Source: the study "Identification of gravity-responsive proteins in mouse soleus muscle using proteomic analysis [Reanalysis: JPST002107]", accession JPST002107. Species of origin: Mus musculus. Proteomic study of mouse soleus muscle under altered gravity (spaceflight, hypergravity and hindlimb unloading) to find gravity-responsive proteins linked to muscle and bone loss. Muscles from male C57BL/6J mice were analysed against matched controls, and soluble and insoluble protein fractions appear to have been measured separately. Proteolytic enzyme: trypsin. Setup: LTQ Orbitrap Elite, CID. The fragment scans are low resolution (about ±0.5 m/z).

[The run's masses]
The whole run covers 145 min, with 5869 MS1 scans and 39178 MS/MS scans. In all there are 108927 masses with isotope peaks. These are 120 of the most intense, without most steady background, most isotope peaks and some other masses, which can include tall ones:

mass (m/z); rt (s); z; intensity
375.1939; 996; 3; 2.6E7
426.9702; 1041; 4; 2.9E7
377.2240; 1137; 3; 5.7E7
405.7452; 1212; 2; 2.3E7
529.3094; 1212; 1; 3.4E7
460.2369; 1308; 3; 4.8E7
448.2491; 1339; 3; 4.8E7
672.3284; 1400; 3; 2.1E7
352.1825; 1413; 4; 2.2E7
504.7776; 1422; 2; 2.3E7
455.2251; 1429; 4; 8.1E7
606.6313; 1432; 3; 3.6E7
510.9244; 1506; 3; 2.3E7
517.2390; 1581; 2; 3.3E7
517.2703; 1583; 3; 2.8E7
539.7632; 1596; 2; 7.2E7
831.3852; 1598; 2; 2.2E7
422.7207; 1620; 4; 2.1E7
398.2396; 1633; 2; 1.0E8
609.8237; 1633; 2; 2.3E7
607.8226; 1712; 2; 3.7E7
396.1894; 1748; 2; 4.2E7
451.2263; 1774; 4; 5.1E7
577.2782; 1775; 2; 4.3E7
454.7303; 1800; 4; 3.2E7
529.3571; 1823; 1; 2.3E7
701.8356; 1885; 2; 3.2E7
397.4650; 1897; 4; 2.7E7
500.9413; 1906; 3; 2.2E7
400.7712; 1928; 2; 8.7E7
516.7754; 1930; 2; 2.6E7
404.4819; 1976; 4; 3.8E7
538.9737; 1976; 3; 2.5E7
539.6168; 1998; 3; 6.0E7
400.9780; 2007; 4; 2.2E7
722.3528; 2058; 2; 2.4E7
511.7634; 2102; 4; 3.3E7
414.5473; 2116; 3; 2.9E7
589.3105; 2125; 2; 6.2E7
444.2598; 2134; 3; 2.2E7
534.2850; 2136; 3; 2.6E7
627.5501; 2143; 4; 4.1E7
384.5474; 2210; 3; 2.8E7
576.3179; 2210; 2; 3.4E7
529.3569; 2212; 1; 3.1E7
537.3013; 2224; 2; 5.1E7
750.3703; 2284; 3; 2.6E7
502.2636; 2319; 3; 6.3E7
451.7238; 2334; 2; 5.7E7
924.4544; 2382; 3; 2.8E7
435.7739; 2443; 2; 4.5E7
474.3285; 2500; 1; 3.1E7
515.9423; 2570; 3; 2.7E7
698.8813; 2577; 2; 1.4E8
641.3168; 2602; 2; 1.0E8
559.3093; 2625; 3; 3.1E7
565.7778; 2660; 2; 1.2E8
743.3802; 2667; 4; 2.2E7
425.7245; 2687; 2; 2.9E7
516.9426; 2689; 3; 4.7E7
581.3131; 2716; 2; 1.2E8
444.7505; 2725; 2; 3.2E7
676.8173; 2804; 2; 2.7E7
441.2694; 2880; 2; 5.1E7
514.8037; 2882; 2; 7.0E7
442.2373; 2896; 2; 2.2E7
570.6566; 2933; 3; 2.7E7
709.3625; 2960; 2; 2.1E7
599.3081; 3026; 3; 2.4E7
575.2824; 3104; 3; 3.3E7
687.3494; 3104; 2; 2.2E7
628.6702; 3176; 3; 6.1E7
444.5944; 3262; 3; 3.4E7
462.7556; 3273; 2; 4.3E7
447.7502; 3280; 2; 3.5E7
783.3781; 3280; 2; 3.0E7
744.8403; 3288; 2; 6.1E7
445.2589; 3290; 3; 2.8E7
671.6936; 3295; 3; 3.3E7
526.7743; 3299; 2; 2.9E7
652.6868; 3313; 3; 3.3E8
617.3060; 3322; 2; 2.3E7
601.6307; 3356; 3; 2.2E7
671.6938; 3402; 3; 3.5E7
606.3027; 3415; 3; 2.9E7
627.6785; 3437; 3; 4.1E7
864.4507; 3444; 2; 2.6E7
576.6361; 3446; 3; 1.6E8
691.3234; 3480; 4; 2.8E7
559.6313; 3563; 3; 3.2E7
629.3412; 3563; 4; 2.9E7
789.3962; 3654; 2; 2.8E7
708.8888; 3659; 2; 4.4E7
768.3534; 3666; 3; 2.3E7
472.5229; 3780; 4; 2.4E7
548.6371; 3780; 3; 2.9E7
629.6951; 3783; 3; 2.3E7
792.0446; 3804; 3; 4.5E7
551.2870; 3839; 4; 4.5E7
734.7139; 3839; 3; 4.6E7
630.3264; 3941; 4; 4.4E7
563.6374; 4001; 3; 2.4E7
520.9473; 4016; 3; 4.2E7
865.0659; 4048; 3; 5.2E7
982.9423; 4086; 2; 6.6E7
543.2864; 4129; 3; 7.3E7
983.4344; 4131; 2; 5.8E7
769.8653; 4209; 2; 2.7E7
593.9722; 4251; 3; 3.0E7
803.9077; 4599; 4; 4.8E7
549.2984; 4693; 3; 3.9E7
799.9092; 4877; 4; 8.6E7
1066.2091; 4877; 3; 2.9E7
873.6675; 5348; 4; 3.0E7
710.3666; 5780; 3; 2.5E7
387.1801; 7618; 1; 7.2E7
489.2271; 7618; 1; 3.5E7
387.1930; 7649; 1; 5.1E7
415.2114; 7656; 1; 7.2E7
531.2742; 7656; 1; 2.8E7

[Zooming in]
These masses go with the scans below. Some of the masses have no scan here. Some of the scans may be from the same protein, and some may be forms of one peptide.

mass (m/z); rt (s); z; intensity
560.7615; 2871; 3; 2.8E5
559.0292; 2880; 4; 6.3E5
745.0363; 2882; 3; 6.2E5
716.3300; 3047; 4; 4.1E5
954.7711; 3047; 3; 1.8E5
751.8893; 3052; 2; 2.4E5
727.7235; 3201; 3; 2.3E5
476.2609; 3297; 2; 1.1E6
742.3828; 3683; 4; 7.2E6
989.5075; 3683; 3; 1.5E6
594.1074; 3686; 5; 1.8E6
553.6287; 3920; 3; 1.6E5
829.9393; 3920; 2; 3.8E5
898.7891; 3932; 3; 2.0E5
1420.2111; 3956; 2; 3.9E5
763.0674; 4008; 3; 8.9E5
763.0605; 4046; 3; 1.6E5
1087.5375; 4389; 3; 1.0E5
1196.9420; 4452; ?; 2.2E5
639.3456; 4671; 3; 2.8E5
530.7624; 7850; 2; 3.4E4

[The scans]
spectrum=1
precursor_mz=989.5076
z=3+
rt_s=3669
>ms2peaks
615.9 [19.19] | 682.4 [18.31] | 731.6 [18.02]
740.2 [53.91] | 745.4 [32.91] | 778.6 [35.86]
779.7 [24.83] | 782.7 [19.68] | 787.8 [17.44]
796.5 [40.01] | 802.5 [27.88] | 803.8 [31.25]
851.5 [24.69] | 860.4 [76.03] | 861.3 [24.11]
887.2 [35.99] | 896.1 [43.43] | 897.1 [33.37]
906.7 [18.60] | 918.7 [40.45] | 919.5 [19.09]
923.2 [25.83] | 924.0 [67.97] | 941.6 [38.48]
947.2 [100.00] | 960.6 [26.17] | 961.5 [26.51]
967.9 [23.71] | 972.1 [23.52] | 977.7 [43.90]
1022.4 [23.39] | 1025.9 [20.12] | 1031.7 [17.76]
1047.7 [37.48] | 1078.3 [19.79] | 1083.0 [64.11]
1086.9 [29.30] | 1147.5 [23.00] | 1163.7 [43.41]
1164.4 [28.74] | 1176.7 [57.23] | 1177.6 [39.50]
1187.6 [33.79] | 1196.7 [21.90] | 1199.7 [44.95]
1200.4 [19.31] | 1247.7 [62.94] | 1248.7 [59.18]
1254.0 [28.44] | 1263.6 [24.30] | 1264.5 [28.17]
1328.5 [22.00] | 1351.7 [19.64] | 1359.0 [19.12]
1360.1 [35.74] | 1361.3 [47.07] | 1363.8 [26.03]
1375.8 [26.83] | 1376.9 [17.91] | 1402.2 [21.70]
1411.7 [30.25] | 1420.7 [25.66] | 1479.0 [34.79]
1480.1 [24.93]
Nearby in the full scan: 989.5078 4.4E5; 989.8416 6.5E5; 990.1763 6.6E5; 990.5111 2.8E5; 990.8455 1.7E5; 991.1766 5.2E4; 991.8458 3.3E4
Best hit: KALQEAHQQTLDDLQAEEDKVNTLTK
Confidence: confident, 99%
Next best: none in contention
Protein: Myosin-2 (Myh2, G3UW82) (or a close relative)
Labelled peaks: y(7) (803.8), y(8) (918.7), y(9) (1047.7), y(10) (1176.7), y(11) (1247.7), y(12) (1375.8), y(13)++ (745.4), y(14)++ (802.5), y(20)++ (1163.7), y(25)+++ (947.2), b(7) (778.6), b(8) (906.7), b(12) (1363.8), b(13) (1479.0), b(13)++ (740.2), b(14)++ (796.5), b(16)++ (896.1), b(17)++ (960.6), y(15)++ or b(15)++ (860.4), y(10) isotope (1177.6), y(12) isotope (1376.9), b(13) isotope (1480.1)

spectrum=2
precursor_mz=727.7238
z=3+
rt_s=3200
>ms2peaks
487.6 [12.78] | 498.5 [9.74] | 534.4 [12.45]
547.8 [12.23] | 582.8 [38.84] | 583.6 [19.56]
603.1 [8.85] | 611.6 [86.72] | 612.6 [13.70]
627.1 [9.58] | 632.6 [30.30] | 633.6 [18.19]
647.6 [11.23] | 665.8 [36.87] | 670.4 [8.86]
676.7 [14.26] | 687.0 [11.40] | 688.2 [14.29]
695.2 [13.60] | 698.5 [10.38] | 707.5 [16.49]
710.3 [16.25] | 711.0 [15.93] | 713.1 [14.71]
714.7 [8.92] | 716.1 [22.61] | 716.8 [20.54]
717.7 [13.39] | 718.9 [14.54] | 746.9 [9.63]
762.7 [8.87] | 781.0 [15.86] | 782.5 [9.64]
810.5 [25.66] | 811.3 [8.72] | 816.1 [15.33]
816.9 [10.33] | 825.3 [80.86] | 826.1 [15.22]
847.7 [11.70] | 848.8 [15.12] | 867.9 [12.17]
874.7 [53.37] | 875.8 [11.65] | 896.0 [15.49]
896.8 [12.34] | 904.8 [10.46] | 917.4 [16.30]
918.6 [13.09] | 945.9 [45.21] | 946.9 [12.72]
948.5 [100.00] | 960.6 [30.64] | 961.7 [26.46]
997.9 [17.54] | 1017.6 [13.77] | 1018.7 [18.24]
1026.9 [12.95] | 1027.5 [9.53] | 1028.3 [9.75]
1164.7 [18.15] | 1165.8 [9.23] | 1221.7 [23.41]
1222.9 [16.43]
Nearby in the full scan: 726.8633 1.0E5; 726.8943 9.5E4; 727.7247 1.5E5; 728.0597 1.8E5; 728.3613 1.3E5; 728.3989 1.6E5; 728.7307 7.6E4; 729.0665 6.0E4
Best hit: YKVLNASAIPEGQYIDSK(+57.02)K
Confidence: possible, 55%
Next best: YKVLNASAIPEGQYID(+57.02)SKK [unlikely, 15%]
Protein: Myosin-2 (Myh2, G3UW82), if the peptide is right
Labelled peaks, taking the likeliest candidate: y(4) (534.4), y(5) (647.6), y(6) (810.5), y(10) (1221.7), y(10)++ (611.6), y(13)++ (746.9), y(14)++ (782.5), y(16)++ (896.0), y(17)++ (945.9), b(9) (960.6), y(8)++ or y(13)+++ (498.5), y(10) isotope (1222.9)

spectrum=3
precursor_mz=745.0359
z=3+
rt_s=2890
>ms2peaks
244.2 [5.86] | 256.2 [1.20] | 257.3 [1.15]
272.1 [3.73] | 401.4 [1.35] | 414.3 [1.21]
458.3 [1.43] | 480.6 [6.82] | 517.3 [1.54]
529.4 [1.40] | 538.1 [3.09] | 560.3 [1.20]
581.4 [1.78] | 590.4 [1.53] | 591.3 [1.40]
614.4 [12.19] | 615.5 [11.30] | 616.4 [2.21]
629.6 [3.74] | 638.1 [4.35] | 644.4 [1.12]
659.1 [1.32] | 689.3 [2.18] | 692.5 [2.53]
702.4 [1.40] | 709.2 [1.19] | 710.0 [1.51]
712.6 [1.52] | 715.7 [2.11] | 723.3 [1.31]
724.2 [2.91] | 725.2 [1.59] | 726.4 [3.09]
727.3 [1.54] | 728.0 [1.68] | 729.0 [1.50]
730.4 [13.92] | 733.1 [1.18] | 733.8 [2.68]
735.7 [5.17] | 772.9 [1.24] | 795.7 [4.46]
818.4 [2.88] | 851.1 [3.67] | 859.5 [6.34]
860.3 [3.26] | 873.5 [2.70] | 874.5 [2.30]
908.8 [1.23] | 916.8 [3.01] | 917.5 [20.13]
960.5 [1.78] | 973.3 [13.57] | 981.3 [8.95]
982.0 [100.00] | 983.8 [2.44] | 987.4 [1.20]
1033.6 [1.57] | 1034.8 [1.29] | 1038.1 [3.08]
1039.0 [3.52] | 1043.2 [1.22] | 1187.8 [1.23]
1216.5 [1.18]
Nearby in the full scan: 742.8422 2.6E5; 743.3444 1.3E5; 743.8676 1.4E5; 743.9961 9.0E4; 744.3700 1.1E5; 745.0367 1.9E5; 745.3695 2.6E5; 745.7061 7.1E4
Best hit: (+57.02)-TLEDQVSELKSKEEEQQR
Confidence: probable, 85%
Next best: none in contention
Protein: Myosin-2 (Myh2, G3UW82) (or a close relative)
Labelled peaks: y(5) (689.3), y(6) (818.4), y(10)++ (638.1), y(13)++ (795.7), y(14)++ (859.5), y(15)++ (916.8), y(16)++ (981.3), y(17)++ (1038.1), y(17)+++ (692.5), b(2) (272.1), y(16)-NH3++ (973.3), b(6)-NH3 (726.4), a(2) (244.2), b(6)-NH3 isotope (727.3)

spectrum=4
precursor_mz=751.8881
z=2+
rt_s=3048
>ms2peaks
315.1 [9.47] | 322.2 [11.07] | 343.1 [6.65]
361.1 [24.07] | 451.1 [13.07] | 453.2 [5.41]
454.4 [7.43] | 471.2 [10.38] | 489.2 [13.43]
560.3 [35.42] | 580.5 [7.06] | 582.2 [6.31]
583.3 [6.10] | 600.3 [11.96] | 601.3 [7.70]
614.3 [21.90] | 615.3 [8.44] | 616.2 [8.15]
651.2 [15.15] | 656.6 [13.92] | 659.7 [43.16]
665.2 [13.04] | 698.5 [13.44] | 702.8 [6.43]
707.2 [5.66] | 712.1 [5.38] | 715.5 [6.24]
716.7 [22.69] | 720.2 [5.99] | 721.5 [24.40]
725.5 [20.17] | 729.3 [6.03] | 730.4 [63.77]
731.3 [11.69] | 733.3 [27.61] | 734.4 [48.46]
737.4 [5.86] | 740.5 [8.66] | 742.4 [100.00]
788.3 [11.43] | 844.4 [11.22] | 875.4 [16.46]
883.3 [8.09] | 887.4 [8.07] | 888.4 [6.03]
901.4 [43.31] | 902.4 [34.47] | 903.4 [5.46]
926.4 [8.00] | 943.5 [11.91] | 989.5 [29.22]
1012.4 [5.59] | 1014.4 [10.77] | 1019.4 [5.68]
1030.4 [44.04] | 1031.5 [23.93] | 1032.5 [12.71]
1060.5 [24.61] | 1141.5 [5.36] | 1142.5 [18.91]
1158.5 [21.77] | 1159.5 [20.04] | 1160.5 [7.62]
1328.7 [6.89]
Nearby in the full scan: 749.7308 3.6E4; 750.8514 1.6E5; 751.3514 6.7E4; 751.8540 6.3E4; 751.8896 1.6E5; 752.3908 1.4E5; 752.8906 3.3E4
Best hit: unassigned

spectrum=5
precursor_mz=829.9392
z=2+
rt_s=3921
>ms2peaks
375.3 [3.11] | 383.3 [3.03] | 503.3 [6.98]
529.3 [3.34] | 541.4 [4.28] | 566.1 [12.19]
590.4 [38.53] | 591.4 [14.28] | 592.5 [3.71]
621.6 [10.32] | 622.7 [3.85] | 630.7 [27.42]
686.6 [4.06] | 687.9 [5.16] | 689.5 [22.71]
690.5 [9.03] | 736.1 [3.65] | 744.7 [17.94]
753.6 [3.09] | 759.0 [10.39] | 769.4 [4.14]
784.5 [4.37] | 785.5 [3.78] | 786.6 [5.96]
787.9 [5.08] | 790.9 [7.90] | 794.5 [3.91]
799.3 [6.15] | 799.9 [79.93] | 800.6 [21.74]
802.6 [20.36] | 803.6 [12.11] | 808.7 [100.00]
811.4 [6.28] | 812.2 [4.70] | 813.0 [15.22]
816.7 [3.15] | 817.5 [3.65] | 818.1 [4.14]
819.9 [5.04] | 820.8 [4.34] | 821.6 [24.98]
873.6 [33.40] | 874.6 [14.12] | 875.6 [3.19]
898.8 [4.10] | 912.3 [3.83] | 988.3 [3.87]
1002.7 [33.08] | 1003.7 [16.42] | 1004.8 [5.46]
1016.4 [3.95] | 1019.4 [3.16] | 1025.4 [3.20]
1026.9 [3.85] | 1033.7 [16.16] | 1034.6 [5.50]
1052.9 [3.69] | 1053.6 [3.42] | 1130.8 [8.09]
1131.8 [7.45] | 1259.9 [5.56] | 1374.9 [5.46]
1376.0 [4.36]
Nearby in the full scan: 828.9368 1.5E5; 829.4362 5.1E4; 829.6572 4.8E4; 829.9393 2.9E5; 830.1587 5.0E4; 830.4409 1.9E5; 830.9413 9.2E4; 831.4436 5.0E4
Best hit: (+43.01)-QLDEKEALVSQLSR
Confidence: probable, 85%
Next best: none in contention
Protein: Myosin-2 (Myh2, G3UW82)
Labelled peaks: y(3) (375.3), y(4) (503.3), y(5) (590.4), y(6) (689.5), y(7) (802.6), y(8) (873.6), y(9) (1002.7), y(10) (1130.8), y(10)++ (566.1), y(11) (1259.9), y(11)++ (630.7), y(12) (1374.9), y(13)++ (744.7), b(4) (529.3), y(7)-H2O (784.5), y(11)-H2O++ (621.6), b(3)-NH3 (383.3), b(6)-NH3 (769.4), y(5) isotope (591.4), y(6) isotope (690.5), y(7) isotope (803.6), y(8) isotope (874.6), y(9) isotope (1003.7), y(12) isotope (1376.0)

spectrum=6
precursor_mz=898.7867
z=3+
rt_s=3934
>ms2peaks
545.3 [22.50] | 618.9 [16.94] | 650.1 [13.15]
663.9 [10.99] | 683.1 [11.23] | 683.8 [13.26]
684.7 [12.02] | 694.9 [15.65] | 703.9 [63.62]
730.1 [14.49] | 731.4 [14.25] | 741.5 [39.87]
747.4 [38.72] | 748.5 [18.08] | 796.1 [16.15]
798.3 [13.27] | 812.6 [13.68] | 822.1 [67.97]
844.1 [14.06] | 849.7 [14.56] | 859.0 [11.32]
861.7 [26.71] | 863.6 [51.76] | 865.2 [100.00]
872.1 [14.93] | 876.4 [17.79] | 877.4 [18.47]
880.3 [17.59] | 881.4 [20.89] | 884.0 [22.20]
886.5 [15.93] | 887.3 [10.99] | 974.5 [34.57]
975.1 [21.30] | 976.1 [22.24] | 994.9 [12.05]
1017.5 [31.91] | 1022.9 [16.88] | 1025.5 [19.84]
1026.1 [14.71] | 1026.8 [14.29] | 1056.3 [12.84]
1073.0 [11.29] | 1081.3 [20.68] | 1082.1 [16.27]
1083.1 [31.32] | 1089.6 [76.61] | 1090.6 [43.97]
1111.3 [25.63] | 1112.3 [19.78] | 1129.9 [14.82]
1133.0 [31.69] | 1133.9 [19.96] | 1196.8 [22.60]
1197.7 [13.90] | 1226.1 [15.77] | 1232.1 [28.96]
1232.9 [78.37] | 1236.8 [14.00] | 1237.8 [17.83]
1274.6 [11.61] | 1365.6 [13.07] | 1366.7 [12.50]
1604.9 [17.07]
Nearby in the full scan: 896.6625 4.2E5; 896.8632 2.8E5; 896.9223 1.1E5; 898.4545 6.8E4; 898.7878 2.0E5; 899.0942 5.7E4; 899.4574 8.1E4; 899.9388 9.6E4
Best hit: TEAGATLTVKEDQIFPMNPPKYDK with an M+1 precursor
Confidence: likely, 70%
Next best: TEAGATLTVKEDQ(+0.98)IFPMNPPKYDK [unlikely, 10%]
Protein: Myosin-2 (Myh2, G3UW82), if the peptide is right
Labelled peaks, taking the likeliest candidate: y(6) (747.4), y(9) (1089.6), y(9)++ (545.3), y(10) (1236.8), y(10)++ (618.9), y(16)++ (975.1), y(17)++ (1025.5), y(19)++ (1133.0), y(21)++ (1196.8), y(21)+++ (798.3), y(22)++ (1232.1), y(22)+++ (822.1), y(23)+++ (865.2), b(15) (1604.9), b(19)++ (1022.9), b(23)++ (1274.6), b(13)-H2O++ (663.9), y(14)++ or y(7) (861.7), y(6) isotope (748.5), y(9) isotope (1090.6)

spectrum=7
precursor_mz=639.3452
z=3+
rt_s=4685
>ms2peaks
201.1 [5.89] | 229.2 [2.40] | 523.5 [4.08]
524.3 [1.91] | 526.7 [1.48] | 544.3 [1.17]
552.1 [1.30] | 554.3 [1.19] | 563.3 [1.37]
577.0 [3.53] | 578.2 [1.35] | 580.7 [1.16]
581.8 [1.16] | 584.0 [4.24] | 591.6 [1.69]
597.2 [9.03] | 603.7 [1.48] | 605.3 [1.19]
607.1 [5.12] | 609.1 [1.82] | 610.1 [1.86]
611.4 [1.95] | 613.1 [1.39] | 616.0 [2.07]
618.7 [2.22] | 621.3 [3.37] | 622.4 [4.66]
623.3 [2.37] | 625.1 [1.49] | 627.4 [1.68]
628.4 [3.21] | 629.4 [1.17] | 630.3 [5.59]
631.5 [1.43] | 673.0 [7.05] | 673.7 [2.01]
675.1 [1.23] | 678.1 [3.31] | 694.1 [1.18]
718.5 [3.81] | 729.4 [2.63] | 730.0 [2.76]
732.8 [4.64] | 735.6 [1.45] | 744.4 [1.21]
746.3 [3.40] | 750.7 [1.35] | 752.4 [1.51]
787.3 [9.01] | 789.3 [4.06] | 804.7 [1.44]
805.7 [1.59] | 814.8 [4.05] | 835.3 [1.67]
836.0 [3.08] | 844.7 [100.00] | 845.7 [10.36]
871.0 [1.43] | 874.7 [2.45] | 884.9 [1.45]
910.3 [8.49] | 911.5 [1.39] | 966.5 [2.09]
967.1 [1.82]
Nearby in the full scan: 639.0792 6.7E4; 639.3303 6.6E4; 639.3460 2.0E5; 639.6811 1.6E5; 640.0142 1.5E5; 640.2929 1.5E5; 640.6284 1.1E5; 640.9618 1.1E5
Best hit: DIDDLELTLAK(+57.02)VEKEK
Confidence: unlikely, 10%
Next best: DIDDLELTLAKVEK(+57.02)EK [unlikely, 10%]; DIDDLE(+57.02)LTLAKVEKEK [unlikely, 5%]
Protein: Myosin-2 (Myh2, G3UW82) (or a close relative), if the peptide is right
Labelled peaks, taking the likeliest candidate: y(11)++ (673.0), y(12)++ (729.4), y(13)++ (787.3), y(14)++ (844.7), b(2) (229.2), a(2) (201.1)

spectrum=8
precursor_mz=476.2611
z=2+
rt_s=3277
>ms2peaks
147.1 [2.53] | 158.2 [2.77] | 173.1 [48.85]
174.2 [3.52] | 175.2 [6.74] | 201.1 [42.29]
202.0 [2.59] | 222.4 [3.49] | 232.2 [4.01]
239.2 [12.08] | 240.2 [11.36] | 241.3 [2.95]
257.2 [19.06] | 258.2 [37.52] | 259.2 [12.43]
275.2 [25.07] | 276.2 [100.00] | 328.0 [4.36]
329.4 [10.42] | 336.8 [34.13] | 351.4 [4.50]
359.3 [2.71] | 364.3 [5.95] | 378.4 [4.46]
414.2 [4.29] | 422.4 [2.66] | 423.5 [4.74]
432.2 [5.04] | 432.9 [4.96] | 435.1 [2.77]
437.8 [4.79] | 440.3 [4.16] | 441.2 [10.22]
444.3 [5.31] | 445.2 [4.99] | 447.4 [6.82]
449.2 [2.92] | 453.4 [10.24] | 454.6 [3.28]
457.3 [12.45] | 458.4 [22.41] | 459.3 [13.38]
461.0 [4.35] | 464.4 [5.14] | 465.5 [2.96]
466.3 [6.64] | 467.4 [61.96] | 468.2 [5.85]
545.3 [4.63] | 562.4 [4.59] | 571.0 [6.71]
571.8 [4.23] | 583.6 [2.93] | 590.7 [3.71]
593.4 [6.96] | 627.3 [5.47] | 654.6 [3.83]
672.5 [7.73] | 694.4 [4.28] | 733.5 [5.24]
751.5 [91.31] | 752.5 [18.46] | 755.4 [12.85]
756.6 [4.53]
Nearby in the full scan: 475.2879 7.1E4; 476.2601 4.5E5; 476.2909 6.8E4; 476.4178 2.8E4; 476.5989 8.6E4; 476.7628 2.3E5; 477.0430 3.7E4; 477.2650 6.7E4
Best hit: SLGTE(+57.02)LFK
Confidence: unlikely, 35%
Next best: SLGTELFK(+57.02) [unlikely, 35%]
Protein: Myosin-2 (Myh2, G3UW82), if the peptide is right
Labelled peaks, taking the likeliest candidate: y(1) (147.1), y(4) (593.4), y(5) (694.4), y(6) (751.5), b(2) (201.1), b(3) (258.2), b(4) (359.3), b(5) (545.3), y(2)-H2O (276.2), y(6)-H2O (733.5), a(2) (173.1), parent-H2O++ (467.4), y(6) isotope (752.5)

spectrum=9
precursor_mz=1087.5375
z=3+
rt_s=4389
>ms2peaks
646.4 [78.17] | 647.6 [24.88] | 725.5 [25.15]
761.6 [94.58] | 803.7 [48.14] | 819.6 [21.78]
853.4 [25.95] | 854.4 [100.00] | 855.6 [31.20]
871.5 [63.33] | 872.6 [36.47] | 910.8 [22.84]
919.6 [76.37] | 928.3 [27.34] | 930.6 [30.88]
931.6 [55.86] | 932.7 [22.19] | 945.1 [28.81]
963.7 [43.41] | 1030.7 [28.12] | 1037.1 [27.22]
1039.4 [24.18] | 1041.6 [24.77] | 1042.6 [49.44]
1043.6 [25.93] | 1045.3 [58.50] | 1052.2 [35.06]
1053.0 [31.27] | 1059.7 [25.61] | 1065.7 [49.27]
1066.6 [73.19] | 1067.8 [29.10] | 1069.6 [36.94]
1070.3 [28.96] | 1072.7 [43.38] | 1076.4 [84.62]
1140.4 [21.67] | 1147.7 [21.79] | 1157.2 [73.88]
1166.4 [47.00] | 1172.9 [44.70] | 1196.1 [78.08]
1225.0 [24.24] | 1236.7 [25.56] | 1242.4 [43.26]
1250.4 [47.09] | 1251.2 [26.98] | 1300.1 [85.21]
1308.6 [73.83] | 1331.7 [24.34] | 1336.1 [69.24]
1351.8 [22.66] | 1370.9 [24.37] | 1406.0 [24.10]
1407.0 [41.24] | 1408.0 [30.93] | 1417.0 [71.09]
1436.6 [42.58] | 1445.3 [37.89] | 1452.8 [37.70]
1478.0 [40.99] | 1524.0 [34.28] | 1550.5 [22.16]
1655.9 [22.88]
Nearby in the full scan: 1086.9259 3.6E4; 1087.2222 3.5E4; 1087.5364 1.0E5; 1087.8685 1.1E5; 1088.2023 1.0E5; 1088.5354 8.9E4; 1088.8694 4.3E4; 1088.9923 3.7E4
Best hit: QREEQAEPDGTEVADKAAYLQGLN(+0.98)SADLLK
Confidence: likely, 80%
Next best: QREEQAEPDGTEVADKAAYLQ(+0.98)GLNSADLLK [unlikely, 5%]
Protein: Myosin-2 (Myh2, G3UW82)
Labelled peaks, taking the likeliest candidate: y(6) (646.4), y(7) (761.6), y(9) (931.6), y(10) (1059.7), y(11) (1172.9), y(13) (1407.0), y(14) (1478.0), y(15)++ (803.7), y(23)++ (1196.1), b(7) (871.5), b(15) (1655.9), b(17)++ (928.3), b(24)++ (1308.6), b(25)++ (1351.8), y(10)-H2O (1041.6), b(7)-H2O (853.4), b(15)-H2O++ (819.6), b(18)++ or b(27)+++ (963.7), b(19)++ or y(29)+++ (1045.3), y(6) isotope (647.6), b(7) isotope (872.6), y(9) isotope (932.7), y(13) isotope (1408.0)

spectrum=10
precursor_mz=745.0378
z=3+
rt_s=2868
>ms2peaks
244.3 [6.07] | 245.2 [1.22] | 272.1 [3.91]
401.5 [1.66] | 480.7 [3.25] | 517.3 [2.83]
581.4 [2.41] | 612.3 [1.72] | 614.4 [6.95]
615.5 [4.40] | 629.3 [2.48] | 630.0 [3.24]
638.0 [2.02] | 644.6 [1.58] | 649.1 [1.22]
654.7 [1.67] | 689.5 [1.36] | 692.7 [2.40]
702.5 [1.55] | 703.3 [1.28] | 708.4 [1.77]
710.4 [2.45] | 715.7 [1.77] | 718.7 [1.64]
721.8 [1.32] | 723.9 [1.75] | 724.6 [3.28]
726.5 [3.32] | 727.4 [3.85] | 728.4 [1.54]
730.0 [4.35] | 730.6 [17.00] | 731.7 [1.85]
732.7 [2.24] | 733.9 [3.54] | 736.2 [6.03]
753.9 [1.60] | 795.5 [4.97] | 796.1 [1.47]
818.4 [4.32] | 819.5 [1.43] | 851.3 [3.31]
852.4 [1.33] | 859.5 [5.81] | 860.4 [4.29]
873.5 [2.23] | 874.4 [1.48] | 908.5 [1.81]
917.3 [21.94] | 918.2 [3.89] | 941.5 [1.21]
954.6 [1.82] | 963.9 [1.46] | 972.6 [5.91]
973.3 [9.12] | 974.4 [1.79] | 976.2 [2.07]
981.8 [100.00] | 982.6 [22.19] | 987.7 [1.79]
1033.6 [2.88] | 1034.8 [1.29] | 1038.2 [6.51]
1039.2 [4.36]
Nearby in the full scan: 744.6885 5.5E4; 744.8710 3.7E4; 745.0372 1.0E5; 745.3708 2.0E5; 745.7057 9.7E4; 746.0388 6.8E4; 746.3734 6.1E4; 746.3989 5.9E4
Same precursor as scan 3 and at about the same time. Recurring here: scan 3's b(2), y(6), y(10)++, y(13)++, y(14)++, y(15)++, y(16)++ and y(17)++.
Best hit: (+57.02)-TLEDQVSELKSKEEEQQR
Confidence: likely, 80%
Next best: none in contention
Protein: Myosin-2 (Myh2, G3UW82) (or a close relative), if the peptide is right
Labelled peaks: y(6) (818.4), y(8) (1033.6), y(8)++ (517.3), y(9)++ (581.4), y(10)++ (638.0), y(13)++ (795.5), y(14)++ (859.5), y(15)++ (917.3), y(16)++ (981.8), y(17)++ (1038.2), b(2) (272.1), y(16)-NH3++ (973.3), a(2) (244.3), y(6) isotope (819.5), y(8) isotope (1034.8)

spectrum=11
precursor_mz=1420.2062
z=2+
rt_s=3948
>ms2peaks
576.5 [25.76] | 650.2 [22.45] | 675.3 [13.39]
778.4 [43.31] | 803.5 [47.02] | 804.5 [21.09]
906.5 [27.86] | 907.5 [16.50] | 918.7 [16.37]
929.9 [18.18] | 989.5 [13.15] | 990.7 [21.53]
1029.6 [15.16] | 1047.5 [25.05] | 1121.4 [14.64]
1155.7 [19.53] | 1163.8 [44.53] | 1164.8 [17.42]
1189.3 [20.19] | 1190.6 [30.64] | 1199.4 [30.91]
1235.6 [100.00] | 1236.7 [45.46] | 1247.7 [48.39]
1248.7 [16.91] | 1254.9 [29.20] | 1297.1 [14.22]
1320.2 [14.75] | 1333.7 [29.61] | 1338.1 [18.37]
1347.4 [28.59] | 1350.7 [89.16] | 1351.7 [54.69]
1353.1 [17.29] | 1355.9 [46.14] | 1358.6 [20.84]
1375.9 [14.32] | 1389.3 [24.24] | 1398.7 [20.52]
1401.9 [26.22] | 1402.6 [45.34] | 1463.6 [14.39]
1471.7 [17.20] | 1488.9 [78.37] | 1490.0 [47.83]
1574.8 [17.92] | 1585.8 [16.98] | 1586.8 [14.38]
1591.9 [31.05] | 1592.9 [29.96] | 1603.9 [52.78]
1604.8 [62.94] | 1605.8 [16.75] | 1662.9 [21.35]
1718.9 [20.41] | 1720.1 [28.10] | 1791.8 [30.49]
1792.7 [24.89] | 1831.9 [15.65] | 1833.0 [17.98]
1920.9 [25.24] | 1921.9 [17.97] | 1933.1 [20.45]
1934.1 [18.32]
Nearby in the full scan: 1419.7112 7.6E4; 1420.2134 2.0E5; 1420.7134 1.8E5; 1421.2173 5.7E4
Best hit: ALQEAHQQTLDDLQAEEDKVNTLTK with an M+1 precursor
Confidence: likely, 80%
Next best: ALQEAHQQ(+0.98)TLDDLQAEEDKVNTLTK [unlikely, 5%]
Protein: Myosin-2 (Myh2, G3UW82) (or a close relative)
Labelled peaks, taking the likeliest candidate: y(5) (576.5), y(6) (675.3), y(7) (803.5), y(8) (918.7), y(9) (1047.5), y(11) (1247.7), y(13) (1488.9), y(14) (1603.9), y(15) (1718.9), y(16) (1831.9), y(17) (1933.1), y(20)++ (1163.8), y(21)++ (1199.4), b(7) (778.4), b(8) (906.5), b(11) (1235.6), b(12) (1350.7), b(13) (1463.6), b(14) (1591.9), b(15) (1662.9), b(16) (1791.8), b(17) (1920.9), b(21)++ (1189.3), y(9)-H2O (1029.6), y(14)-H2O (1585.8), b(9)-H2O (989.5), b(12)-NH3 (1333.7), b(14)-NH3 (1574.8), y(7) isotope (804.5), b(8) isotope (907.5), b(11) isotope (1236.7), y(11) isotope (1248.7), b(12) isotope (1351.7), y(13) isotope (1490.0), b(14) isotope (1592.9), y(14) isotope (1604.8), b(16) isotope (1792.7), y(16) isotope (1833.0), b(17) isotope (1921.9), y(17) isotope (1934.1)

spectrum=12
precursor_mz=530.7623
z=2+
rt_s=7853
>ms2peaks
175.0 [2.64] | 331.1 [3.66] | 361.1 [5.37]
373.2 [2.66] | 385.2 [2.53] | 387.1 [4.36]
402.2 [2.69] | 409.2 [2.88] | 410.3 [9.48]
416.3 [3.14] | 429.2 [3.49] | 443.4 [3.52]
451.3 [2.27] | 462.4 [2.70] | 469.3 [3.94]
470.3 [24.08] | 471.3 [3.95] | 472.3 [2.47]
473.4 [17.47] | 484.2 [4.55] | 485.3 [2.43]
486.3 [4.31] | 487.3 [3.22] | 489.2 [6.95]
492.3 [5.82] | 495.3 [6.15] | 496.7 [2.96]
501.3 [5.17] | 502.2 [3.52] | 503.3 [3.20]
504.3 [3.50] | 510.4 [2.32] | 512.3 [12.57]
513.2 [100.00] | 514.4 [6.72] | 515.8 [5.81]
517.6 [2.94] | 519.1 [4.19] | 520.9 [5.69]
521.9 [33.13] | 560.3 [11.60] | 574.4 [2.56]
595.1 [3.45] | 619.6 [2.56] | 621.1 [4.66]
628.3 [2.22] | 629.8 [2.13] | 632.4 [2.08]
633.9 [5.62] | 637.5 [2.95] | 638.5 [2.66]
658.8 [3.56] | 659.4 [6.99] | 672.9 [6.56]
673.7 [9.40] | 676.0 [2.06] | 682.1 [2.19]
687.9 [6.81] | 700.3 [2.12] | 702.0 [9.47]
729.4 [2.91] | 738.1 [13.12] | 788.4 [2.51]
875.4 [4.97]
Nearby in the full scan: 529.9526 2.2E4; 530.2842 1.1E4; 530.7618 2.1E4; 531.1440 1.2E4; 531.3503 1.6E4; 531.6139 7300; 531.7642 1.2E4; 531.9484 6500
Best hit: ANSEVAQWR
Confidence: confident, 99%
Next best: none in contention
Protein: Myosin-2 (Myh2, G3UW82) (or a close relative)
Labelled peaks: y(2) (361.1), y(3) (489.2), y(4) (560.3), y(5) (659.4), y(6) (788.4), y(7) (875.4), b(4) (402.2), b(5) (501.3), b(7) (700.3), b(4)-NH3 (385.2), b(5)-NH3 (484.2), parent-H2O++ (521.9)

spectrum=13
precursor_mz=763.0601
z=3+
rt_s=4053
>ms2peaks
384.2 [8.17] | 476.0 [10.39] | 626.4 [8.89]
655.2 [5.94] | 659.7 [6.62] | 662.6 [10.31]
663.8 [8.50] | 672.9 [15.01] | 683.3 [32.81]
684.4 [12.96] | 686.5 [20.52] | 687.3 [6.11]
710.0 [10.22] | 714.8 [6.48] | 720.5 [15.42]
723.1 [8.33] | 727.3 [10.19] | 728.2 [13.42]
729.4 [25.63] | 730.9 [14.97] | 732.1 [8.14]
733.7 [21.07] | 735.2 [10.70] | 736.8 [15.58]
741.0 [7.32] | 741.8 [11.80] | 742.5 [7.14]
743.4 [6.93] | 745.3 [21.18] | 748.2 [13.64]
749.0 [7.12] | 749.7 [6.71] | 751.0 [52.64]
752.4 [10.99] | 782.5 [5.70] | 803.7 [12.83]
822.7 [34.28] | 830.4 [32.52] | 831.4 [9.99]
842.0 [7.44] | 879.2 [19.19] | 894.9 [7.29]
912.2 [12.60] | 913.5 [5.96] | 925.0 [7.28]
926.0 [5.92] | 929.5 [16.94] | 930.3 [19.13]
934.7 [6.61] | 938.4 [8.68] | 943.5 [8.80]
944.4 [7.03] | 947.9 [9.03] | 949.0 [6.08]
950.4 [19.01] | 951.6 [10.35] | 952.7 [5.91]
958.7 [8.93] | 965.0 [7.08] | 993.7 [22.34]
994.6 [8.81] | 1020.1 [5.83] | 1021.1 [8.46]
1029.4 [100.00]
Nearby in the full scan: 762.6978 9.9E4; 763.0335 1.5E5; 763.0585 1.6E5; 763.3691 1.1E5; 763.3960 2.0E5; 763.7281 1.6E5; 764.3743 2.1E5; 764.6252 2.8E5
Best hit: TEAGATLTVKEDQIFPMNPPK
Confidence: confident, 99%
Next best: none in contention
Protein: Myosin-2 (Myh2, G3UW82)
Labelled peaks: y(6) (683.3), y(7) (830.4), y(8) (943.5), y(14)++ (822.7), y(15)++ (879.2), y(16)++ (929.5), y(18)++ (993.7), y(19)++ (1029.4), y(19)+++ (686.5), b(8) (745.3), b(13)++ (672.9), y(19)-H2O++ (1020.1), b(7)-H2O (626.4), b(8)-H2O (727.3), b(14)++ or y(20)+++ (729.4), y(6) isotope (684.4), y(7) isotope (831.4)

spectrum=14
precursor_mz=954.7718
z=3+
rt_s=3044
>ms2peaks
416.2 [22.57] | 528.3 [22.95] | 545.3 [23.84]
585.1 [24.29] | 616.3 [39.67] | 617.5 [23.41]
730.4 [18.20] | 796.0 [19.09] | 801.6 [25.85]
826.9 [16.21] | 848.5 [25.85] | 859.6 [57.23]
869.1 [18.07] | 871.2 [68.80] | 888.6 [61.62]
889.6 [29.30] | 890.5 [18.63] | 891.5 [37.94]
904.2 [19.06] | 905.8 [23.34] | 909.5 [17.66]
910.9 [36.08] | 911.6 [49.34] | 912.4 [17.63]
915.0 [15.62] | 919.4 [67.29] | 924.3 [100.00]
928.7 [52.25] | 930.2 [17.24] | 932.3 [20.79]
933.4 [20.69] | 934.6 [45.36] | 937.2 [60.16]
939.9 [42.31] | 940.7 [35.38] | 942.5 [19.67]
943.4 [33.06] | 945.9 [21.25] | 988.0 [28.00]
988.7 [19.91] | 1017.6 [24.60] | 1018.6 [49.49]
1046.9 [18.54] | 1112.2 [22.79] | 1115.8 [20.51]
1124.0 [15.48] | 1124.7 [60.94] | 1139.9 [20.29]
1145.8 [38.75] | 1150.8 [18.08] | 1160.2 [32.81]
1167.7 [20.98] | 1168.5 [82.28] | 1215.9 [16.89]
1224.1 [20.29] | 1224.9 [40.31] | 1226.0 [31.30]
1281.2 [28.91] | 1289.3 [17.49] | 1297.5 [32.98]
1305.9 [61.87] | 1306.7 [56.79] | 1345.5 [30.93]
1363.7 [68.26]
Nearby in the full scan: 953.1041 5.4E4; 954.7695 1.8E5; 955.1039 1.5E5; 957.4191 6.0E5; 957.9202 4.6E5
Best hit: HDC(+57.02)DLLREQYEEEQESK(+57.02)AELQR
Confidence: probable, 90%
Next best: none in contention
Protein: Myosin-2 (Myh2, G3UW82)
Labelled peaks: y(3) (416.2), y(4) (545.3), y(6) (801.6), y(7) (888.6), y(8) (1017.6), y(9) (1145.8), y(13)++ (848.5), y(18)++ (1168.5), y(20)++ (1305.9), y(20)+++ (871.2), y(21)+++ (909.5), b(4) (528.3), b(9) (1167.7), b(11)++ (730.4), b(13)++ (859.6), b(15)++ (988.0), b(17)++ (1124.0), b(19)++ (1224.1), y(5) or b(14)+++ (616.3), y(7) isotope (889.6)

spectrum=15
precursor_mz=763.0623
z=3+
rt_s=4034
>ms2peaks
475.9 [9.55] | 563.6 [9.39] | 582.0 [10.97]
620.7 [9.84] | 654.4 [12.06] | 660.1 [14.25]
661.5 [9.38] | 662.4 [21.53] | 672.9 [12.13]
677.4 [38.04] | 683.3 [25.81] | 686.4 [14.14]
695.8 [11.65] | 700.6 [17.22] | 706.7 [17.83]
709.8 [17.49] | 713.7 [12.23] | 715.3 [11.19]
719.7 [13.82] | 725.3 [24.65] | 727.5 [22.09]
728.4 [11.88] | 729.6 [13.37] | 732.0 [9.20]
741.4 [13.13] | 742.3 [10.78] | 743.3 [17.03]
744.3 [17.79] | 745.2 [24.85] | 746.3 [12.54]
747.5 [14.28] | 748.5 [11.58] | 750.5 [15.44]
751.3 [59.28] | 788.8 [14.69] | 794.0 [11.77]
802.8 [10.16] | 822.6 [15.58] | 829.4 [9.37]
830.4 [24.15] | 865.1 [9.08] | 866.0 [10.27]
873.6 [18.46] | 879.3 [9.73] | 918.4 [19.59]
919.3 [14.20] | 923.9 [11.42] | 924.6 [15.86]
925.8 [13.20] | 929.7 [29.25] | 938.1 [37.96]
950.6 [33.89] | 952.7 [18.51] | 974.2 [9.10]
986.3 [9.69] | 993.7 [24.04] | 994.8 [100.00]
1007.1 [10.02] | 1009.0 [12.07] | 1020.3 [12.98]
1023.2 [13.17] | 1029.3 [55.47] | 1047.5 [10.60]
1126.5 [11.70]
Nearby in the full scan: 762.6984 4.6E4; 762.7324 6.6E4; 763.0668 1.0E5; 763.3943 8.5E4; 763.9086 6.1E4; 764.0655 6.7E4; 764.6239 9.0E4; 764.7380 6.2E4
Best hit: IK(+58.01)LEQQVDDLEGSLEQEKK
Confidence: likely, 70%
Next best: none in contention
Protein: Myosin-2 (Myh2, G3UW82) (or a close relative), if the peptide is right
Labelled peaks: y(5) (661.5), y(8) (918.4), y(9) (1047.5), y(12)++ (695.8), y(15)++ (873.6), y(16)++ (938.1), y(17)++ (994.8), b(10)++ (620.7), b(17)++ (1007.1), y(8) isotope (919.3)

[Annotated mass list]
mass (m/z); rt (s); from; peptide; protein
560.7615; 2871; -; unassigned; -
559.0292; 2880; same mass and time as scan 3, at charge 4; (+57.02)-TLEDQVSELKSKEEEQQR; Myh2 (or a close relative)
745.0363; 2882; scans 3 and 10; (+57.02)-TLEDQVSELKSKEEEQQR; Myh2 (or a close relative)
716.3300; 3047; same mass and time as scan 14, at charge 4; HDC(+57.02)DLLREQYEEEQESK(+57.02)AELQR; Myh2
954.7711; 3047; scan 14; HDC(+57.02)DLLREQYEEEQESK(+57.02)AELQR; Myh2
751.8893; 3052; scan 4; unassigned; -
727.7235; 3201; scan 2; YKVLNASAIPEGQYIDSK(+57.02)K (uncertain); Myh2, if the peptide is right
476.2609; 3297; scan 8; SLGTE(+57.02)LFK (only a guess); Myh2, if the peptide is right
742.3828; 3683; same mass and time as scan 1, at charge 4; KALQEAHQQTLDDLQAEEDKVNTLTK; Myh2 (or a close relative)
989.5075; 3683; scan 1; KALQEAHQQTLDDLQAEEDKVNTLTK; Myh2 (or a close relative)
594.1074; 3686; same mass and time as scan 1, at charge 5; KALQEAHQQTLDDLQAEEDKVNTLTK; Myh2 (or a close relative)
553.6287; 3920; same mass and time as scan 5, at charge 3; (+43.01)-QLDEKEALVSQLSR; Myh2
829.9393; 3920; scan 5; (+43.01)-QLDEKEALVSQLSR; Myh2
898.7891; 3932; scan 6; TEAGATLTVKEDQIFPMNPPKYDK with an M+1 precursor (uncertain); Myh2, if the peptide is right
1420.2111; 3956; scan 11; ALQEAHQQTLDDLQAEEDKVNTLTK with an M+1 precursor (modification uncertain); Myh2 (or a close relative)
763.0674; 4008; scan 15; IK(+58.01)LEQQVDDLEGSLEQEKK (uncertain); Myh2 (or a close relative), if the peptide is right
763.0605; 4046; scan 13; TEAGATLTVKEDQIFPMNPPK; Myh2
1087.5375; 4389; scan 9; QREEQAEPDGTEVADKAAYLQGLN(+0.98)SADLLK (site uncertain); Myh2
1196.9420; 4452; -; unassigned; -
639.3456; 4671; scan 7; DIDDLELTLAK(+57.02)VEKEK (only a guess); Myh2 (or a close relative), if the peptide is right
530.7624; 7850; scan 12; ANSEVAQWR; Myh2 (or a close relative)

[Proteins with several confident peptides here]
- Scans 1, 3, 5, 9, 11, 12, 13 and 14: 8 peptides of Myosin-2 (Myh2, G3UW82). These scans cover residues 64-84, 371-400, 1004-1029, 1258-1275, 1297-1310, 1345-1366 and 1371-1379 of its 1942 residues. 4 of the peptides could also come from a close relative. Scans 2, 6, 7, 8, 10 and 15 may belong here too.